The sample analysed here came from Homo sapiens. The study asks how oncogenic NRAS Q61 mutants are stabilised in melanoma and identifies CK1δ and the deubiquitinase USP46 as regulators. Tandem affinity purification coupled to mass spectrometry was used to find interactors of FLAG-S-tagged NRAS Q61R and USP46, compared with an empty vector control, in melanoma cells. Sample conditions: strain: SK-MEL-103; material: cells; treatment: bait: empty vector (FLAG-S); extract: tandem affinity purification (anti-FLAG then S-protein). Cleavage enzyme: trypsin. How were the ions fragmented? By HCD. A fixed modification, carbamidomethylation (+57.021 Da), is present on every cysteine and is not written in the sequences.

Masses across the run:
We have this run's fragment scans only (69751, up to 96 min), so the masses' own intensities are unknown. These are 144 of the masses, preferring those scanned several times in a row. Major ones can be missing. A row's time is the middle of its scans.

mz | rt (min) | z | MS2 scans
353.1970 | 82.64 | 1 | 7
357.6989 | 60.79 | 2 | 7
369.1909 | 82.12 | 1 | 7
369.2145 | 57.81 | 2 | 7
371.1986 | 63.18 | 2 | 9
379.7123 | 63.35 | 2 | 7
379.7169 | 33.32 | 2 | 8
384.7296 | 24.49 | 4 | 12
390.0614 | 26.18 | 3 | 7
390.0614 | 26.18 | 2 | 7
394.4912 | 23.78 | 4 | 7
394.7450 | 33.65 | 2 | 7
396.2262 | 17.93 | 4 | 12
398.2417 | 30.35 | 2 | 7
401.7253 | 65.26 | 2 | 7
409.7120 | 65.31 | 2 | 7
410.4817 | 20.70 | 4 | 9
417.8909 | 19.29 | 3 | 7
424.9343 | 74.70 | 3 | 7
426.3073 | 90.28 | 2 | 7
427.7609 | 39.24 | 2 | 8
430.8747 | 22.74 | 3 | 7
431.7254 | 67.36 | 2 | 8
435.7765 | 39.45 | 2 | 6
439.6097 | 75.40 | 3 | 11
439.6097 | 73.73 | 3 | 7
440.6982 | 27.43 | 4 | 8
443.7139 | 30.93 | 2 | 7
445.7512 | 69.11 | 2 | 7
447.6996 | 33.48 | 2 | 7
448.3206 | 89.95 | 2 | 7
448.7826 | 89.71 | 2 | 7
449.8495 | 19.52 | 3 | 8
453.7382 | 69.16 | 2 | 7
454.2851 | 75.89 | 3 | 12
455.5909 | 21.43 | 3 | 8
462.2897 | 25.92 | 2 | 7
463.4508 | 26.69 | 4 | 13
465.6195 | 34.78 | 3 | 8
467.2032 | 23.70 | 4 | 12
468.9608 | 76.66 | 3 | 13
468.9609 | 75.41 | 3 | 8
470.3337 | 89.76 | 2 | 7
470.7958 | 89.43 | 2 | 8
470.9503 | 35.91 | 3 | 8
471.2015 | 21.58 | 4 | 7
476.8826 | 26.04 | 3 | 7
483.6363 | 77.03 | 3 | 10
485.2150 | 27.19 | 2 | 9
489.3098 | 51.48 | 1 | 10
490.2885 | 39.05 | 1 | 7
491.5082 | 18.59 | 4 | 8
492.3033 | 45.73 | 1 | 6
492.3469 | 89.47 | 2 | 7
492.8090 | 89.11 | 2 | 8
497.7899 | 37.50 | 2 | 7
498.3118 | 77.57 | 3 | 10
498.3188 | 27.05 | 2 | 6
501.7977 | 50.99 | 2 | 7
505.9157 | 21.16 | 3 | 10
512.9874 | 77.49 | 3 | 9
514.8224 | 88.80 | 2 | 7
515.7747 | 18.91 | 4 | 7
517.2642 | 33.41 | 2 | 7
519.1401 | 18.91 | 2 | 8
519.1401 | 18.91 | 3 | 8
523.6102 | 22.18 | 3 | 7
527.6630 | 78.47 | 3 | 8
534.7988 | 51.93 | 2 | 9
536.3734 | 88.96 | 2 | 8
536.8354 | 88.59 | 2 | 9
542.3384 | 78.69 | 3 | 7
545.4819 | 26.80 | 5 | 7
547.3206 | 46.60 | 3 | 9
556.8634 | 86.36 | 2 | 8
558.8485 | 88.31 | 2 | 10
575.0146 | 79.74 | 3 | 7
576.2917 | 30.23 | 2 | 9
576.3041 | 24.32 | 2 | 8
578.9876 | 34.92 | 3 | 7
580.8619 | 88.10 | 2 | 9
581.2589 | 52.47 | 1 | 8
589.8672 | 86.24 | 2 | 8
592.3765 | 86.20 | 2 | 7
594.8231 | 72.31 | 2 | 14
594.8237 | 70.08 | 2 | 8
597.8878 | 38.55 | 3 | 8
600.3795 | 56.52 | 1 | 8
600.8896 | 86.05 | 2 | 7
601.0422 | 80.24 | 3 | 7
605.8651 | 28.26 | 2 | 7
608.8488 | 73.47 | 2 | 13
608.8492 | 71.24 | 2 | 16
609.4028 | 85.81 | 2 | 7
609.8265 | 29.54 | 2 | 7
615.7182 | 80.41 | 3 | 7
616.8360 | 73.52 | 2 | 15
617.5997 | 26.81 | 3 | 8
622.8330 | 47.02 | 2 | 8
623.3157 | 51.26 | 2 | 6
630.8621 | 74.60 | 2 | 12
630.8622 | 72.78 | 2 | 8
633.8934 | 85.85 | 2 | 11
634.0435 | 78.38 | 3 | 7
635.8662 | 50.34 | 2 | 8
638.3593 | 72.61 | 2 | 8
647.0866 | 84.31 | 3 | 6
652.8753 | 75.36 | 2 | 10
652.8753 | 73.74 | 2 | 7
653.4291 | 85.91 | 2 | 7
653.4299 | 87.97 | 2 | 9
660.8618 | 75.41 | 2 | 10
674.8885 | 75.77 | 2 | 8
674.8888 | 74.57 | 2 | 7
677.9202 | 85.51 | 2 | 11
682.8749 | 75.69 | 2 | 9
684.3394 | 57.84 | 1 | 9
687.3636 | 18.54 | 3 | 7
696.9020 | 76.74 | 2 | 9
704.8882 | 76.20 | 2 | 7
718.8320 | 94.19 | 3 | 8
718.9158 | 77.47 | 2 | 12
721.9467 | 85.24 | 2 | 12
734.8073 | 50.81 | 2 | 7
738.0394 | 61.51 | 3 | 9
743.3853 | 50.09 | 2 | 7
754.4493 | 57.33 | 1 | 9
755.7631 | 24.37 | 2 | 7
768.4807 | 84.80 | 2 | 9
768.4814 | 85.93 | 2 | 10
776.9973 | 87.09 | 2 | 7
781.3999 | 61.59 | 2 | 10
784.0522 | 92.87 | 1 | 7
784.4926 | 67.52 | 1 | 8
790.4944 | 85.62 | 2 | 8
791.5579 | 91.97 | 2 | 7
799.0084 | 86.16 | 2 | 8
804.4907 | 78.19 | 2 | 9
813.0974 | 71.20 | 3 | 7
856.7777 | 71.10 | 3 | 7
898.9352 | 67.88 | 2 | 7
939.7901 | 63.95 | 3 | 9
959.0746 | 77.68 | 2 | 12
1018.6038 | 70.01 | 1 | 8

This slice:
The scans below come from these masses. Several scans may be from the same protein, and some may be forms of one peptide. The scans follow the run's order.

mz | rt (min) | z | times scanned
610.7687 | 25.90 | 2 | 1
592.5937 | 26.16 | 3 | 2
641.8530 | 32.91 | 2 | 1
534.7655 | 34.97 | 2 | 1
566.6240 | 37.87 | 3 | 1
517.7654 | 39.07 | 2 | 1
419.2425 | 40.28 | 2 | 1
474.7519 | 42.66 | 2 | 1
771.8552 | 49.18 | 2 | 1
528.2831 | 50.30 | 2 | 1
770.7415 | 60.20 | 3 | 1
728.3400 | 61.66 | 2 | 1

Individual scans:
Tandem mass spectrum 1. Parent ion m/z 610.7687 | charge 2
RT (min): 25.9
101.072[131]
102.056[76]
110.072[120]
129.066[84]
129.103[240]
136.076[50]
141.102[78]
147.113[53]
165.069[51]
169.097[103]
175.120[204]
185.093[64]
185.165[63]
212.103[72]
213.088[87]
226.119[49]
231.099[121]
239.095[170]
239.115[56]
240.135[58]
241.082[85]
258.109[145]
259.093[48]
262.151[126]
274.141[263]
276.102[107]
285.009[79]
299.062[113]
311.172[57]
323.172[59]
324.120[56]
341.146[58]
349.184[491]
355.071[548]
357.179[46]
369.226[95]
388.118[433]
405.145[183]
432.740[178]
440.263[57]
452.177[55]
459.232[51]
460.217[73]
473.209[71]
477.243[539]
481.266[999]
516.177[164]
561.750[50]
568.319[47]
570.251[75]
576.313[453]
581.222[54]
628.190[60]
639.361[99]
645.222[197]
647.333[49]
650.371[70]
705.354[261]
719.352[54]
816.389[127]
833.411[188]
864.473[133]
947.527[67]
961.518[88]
Peak labels: [(175.120, "y1"), (262.151, "y2"), (349.184, "y3"), (477.243, "y4"), (576.313, "y5"), (705.354, "y6"), (833.411, "y7"), (241.082, "b2"), (388.118, "b3"), (516.177, "b4"), (645.222, "b5"), (459.232, "y4-H2O"), (460.217, "y4-NH3"), (816.389, "y7-NH3"), (324.120, "b3-CH4SO"), (452.177, "b4-CH4SO"), (581.222, "b5-CH4SO"), (628.190, "b5-NH3"), (213.088, "a2"), (357.179, "int(QEV)"), (405.145, "int(EM[Oxidation]Q)"), (101.072, "immonium Q"), (102.056, "immonium E")]
Proposed peptides:
- [Gln->pyro-Glu]-QEM[Oxidation]QEVQSSR (0.99)

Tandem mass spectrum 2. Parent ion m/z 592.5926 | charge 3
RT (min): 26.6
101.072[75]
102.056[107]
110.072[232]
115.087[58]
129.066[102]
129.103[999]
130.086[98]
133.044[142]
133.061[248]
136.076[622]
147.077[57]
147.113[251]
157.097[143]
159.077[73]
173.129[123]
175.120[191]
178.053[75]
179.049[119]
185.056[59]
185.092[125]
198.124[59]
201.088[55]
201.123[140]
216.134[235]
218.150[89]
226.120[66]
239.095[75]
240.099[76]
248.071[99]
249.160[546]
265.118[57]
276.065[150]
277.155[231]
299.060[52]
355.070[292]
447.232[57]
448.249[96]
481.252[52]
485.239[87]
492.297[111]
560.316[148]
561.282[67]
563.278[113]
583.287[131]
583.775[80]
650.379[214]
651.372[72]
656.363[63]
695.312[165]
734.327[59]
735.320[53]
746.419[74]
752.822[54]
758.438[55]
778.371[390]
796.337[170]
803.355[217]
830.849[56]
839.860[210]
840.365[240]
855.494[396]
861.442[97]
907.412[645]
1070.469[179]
Peak labels: [(175.120, "y1"), (447.232, "y4"), (560.316, "y5"), (746.419, "y7"), (861.442, "y8"), (695.312, "y13²⁺"), (752.822, "y14²⁺"), (796.337, "y15²⁺"), (839.860, "y16²⁺"), (185.092, "b2"), (830.849, "y16-H2O²⁺"), (157.097, "a2"), (101.072, "immonium Q"), (110.072, "immonium H"), (133.044, "immonium C(cam)"), (840.365, "y16²⁺ iso1")]
Proposed peptides:
- PSSDSGCSHDSVLSGQR (0.99)

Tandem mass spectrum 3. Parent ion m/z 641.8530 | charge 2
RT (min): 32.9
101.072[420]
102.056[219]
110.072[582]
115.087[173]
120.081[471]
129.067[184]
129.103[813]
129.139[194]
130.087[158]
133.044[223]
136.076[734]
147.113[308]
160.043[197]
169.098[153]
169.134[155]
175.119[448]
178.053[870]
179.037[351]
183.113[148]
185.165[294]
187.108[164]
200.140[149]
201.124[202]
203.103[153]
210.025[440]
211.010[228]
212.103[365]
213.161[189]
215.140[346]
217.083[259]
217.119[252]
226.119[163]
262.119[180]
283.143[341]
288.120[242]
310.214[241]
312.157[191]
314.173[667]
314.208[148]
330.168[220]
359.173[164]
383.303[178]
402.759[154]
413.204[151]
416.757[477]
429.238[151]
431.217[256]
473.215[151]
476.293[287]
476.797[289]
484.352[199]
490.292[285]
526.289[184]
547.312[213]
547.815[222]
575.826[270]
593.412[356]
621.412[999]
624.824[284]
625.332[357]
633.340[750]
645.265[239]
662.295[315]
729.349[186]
Peak labels: none made
Proposed peptides: not identified

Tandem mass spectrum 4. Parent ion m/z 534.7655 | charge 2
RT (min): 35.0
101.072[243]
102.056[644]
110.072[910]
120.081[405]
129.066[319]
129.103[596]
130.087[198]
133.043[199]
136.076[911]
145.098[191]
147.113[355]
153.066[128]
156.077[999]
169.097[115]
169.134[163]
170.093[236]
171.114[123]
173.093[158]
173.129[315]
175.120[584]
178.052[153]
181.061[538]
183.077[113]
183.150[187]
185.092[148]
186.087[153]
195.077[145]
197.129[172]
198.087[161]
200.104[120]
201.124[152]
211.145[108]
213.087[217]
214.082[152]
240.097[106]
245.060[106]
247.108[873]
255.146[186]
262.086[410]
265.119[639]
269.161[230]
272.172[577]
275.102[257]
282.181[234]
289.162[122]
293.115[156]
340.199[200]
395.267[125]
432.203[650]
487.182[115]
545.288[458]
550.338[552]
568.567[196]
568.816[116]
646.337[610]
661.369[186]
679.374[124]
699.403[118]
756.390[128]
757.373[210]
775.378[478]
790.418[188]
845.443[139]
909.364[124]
Peak labels: [(156.077, "y1"), (269.161, "y2"), (340.199, "y3"), (550.338, "y5"), (679.374, "y6"), (262.086, "b2"), (661.369, "y6-H2O"), (790.418, "y7-NH3"), (198.087, "b2-CH4SO"), (245.060, "b2-NH3"), (282.181, "int(PIA)"), (395.267, "int(PIAL)"), (101.072, "immonium Q"), (102.056, "immonium E"), (110.072, "immonium H")]
Proposed peptides:
- NM[Oxidation]QEPIALH (0.99)

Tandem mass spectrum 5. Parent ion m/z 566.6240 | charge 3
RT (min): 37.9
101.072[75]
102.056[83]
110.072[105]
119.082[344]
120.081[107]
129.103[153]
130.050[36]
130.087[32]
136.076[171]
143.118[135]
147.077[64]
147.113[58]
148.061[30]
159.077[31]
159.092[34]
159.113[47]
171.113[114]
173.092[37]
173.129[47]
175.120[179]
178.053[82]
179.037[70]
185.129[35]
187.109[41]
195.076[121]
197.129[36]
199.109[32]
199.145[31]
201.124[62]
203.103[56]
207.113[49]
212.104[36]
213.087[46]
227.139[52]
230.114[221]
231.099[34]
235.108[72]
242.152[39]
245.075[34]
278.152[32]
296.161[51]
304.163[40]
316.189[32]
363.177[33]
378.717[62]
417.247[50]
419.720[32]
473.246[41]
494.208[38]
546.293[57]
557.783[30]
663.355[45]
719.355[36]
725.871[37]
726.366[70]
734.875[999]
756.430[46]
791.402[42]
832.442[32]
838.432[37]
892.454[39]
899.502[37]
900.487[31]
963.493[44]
Peak labels: [(175.120, "y1"), (304.163, "y2"), (417.247, "y3"), (546.293, "y4"), (756.430, "y6"), (378.717, "y6²⁺"), (900.487, "y8"), (734.875, "y13²⁺"), (230.114, "b2"), (725.871, "y13-H2O²⁺"), (726.366, "y13-NH3²⁺"), (212.104, "b2-H2O"), (213.087, "b2-NH3"), (101.072, "immonium Q"), (102.056, "immonium E")]
Proposed peptides:
- TQPGREEGSPLELER (0.99)

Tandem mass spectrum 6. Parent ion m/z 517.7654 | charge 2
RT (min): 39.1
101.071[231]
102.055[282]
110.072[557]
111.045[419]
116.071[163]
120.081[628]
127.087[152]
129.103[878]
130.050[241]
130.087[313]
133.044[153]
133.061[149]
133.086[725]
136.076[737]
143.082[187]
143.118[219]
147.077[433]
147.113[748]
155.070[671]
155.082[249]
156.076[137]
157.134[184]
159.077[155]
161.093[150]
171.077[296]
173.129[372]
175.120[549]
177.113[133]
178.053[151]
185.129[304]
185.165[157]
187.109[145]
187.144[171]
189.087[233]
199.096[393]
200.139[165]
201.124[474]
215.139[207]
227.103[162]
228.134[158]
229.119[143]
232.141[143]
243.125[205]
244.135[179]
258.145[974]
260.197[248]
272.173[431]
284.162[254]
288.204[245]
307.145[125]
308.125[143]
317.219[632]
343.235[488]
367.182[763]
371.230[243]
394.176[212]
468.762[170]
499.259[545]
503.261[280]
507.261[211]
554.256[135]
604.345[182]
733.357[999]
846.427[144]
Peak labels: [(147.113, "y1"), (307.145, "y2"), (394.176, "y3"), (507.261, "y4"), (733.357, "y6"), (367.182, "y6²⁺"), (189.087, "b2"), (129.103, "y1-H2O"), (130.087, "y1-NH3"), (171.077, "b2-H2O"), (284.162, "b3-H2O"), (161.093, "a2"), (102.055, "immonium E"), (133.044, "immonium C(cam)")]
Proposed peptides:
- STLPELSCK (0.99)

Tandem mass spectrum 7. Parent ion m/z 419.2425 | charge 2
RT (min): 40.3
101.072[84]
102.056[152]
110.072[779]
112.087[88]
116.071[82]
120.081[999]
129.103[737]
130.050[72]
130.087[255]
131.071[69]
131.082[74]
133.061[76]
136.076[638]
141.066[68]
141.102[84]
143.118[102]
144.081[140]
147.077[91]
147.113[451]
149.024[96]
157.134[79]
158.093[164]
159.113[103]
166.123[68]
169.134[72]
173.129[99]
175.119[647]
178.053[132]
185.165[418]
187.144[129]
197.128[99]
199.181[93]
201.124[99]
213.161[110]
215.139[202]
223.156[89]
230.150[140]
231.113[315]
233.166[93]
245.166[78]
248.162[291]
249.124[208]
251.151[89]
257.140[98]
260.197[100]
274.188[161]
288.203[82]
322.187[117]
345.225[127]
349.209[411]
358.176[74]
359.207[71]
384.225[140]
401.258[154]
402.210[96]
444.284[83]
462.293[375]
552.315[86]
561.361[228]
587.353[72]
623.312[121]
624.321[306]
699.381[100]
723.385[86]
Peak labels: [(147.113, "y1"), (248.162, "y2"), (349.209, "y3"), (462.293, "y4"), (561.361, "y5"), (129.103, "y1-H2O"), (130.087, "y1-NH3"), (230.150, "y2-H2O"), (444.284, "y4-H2O"), (358.176, "b3-H2O"), (102.056, "a1"), (249.124, "a2"), (120.081, "immonium F")]
Proposed peptides:
- EFVLTTK (0.99)

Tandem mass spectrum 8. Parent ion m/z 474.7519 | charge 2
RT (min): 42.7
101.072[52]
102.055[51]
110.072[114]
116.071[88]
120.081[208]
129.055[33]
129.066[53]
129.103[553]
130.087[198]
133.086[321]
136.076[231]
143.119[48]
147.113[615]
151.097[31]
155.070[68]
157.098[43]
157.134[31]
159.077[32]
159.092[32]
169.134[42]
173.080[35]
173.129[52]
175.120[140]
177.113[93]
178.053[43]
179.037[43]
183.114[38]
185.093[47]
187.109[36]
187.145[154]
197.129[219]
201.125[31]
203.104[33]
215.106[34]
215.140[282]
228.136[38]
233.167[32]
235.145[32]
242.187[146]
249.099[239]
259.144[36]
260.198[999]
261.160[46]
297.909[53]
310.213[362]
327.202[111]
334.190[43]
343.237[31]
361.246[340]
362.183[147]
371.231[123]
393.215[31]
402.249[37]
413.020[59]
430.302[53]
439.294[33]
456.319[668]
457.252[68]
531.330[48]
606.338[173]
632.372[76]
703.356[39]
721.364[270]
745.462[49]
Peak labels: [(175.120, "y1"), (402.249, "y3"), (606.338, "y5"), (721.364, "y6"), (129.066, "b2"), (228.136, "b3"), (703.356, "y6-H2O"), (101.072, "a2"), (120.081, "immonium F")]
Proposed peptides:
- AGVDGFQVR (0.70)

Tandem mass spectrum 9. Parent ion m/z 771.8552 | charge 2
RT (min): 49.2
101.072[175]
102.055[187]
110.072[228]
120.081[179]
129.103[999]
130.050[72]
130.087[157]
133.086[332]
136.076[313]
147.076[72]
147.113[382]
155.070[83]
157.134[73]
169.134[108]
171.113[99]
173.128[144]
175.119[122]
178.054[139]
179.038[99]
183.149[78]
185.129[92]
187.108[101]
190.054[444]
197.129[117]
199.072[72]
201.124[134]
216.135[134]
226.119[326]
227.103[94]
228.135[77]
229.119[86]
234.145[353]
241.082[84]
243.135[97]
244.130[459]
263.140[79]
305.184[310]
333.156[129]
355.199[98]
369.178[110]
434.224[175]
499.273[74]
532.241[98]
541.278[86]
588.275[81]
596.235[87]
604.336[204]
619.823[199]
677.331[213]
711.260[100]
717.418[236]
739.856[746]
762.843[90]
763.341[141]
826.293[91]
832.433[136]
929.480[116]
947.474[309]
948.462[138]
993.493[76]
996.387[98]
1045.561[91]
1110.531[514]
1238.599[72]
Peak labels: [(147.113, "y1"), (234.145, "y2"), (305.184, "y3"), (434.224, "y4"), (604.336, "y6"), (717.418, "y7"), (832.433, "y8"), (947.474, "y9"), (1110.531, "y10"), (619.823, "y11²⁺"), (677.331, "y12²⁺"), (190.054, "b1"), (596.235, "b4"), (711.260, "b5"), (826.293, "b6"), (996.387, "b8"), (129.103, "y1-H2O"), (130.087, "y1-NH3"), (216.135, "y2-H2O"), (241.082, "b2-CH4SO"), (369.178, "b3-CH4SO"), (532.241, "b4-CH4SO"), (739.856, "precursor-CH4SO²⁺"), (762.843, "precursor-H2O²⁺"), (763.341, "precursor-NH3²⁺"), (171.113, "int(LG)"), (201.124, "int(DL-CO)"), (229.119, "int(DL)"), (243.135, "int(LE)"), (244.130, "int(DK)"), (102.055, "immonium E"), (136.076, "immonium Y")]
Proposed peptides:
- [Acetyl]-M[Oxidation]DKYDDLGLEASK (0.99)

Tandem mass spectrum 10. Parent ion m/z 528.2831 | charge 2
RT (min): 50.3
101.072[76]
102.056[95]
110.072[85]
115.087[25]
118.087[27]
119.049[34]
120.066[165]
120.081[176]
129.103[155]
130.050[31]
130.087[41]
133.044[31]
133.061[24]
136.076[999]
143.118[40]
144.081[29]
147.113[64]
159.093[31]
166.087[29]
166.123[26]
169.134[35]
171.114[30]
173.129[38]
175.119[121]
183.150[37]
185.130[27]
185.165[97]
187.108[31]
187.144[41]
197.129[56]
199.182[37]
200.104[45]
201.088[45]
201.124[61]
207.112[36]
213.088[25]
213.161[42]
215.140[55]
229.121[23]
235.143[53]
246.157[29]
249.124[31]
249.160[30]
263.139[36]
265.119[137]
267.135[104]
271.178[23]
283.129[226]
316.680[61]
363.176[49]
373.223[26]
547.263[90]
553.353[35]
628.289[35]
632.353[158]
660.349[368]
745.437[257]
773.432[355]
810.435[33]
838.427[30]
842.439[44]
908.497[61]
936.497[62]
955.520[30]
Peak labels: [(120.066, "y1"), (283.129, "y2"), (547.263, "b4"), (660.349, "b5"), (773.432, "b6"), (936.497, "b7"), (102.056, "y1-H2O"), (265.119, "y2-H2O"), (632.353, "a5"), (745.437, "a6"), (908.497, "a7"), (120.081, "immonium F"), (136.076, "immonium Y")]
Proposed peptides:
- FRENLIYT (0.98)

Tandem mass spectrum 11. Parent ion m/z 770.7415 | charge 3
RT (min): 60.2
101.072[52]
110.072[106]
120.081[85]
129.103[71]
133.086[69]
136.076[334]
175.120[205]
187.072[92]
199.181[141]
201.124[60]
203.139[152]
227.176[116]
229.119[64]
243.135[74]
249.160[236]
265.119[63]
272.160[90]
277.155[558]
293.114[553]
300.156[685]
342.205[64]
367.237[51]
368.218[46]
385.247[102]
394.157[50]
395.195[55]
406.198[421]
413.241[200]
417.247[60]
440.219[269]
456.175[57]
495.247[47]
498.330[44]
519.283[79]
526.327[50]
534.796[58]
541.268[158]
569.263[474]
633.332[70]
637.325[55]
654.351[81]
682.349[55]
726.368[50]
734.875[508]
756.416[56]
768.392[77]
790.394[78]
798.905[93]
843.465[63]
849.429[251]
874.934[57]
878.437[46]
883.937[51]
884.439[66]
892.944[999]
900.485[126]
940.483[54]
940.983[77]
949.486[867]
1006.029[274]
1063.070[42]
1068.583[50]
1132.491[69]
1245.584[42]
Relative to scan 5, the neutral mass is about 612.35 Da heavier. The peaks in common include that scan's y1, y3, y8 and y13²⁺.
Peak labels: [(175.120, "y1"), (417.247, "y3"), (843.465, "y7"), (900.485, "y8"), (734.875, "y13²⁺"), (798.905, "y14²⁺"), (849.429, "y15²⁺"), (892.944, "y16²⁺"), (949.486, "y17²⁺"), (1006.029, "y18²⁺"), (187.072, "b2"), (300.156, "b3"), (413.241, "b4"), (526.327, "b5"), (726.368, "y13-NH3²⁺"), (790.394, "y14-NH3²⁺"), (883.937, "y16-H2O²⁺"), (884.439, "y16-NH3²⁺"), (940.483, "y17-H2O²⁺"), (272.160, "a3"), (385.247, "a4"), (498.330, "a5"), (199.181, "int(LL-CO)"), (201.124, "int(LS)"), (227.176, "int(LL)"), (229.119, "int(DL)"), (243.135, "int(LE)"), (342.205, "int(DLL)"), (101.072, "immonium Q"), (940.983, "y17-H2O²⁺ iso1")]
Proposed peptides:
- ADLLLSTQPGREEGSPLELER (0.99)

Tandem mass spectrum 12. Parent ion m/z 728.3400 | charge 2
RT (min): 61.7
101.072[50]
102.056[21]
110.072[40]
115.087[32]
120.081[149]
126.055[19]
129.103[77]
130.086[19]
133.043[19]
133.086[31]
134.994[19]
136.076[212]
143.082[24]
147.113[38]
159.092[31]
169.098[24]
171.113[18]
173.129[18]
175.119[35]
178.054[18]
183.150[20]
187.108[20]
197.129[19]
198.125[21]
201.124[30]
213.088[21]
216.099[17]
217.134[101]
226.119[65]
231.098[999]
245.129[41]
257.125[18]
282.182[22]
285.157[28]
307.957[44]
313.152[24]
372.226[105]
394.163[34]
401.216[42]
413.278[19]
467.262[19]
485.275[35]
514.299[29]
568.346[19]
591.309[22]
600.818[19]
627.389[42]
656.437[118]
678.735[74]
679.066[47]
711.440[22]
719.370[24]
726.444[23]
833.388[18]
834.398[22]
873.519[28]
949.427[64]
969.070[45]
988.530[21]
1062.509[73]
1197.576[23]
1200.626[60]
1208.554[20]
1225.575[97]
Peak labels: [(231.098, "y2"), (394.163, "y3"), (591.309, "b5"), (719.370, "b6"), (834.398, "b7"), (949.427, "b8"), (1062.509, "b9"), (1225.575, "b10"), (213.088, "y2-H2O"), (198.125, "b2-H2O"), (313.152, "b3-H2O"), (1208.554, "b10-NH3"), (1197.576, "a10"), (101.072, "immonium Q"), (120.081, "immonium F"), (136.076, "immonium Y")]
Proposed peptides:
- KSDLFQDDLYPD (0.99)

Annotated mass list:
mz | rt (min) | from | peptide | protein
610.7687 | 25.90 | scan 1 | [Gln->pyro-Glu]-QEM[Oxidation]QEVQSSR | HNRNPA2B1
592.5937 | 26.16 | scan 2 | PSSDSGCSHDSVLSGQR | NFATC3
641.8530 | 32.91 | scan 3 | unknown | -
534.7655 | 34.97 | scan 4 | NM[Oxidation]QEPIALH | CORO1C
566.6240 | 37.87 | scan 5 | TQPGREEGSPLELER | SLC3A2
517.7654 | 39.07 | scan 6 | STLPELSCK | LIMD1
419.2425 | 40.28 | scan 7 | EFVLTTK | DHX15
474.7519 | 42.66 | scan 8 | AGVDGFQVR (uncertain) | SLC3A2, if the peptide is right
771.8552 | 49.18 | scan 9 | [Acetyl]-M[Oxidation]DKYDDLGLEASK | LIMD1
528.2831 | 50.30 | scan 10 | FRENLIYT | MYO1C
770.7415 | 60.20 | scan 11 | ADLLLSTQPGREEGSPLELER | SLC3A2
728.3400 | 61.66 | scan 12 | KSDLFQDDLYPD | CORO1C (or a close relative)

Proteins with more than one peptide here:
- Scans 4 and 12: 2 peptides of Coronin-1C (CORO1C, Q9ULV4). These scans cover residues 252-260 and 353-364 of its 474 residues. 1 of the peptides could also come from a close relative.
- Scans 5 and 11: 2 peptides of Amino acid transporter heavy chain SLC3A2 (SLC3A2, P08195). These scans cover residues 593-613 of its 630 residues. Scan 8 may belong here too.
- Scans 6 and 9: 2 peptides of LIM domain-containing protein 1 (LIMD1, Q9UGP4). These scans cover residues 1-13 and 394-402 of its 676 residues.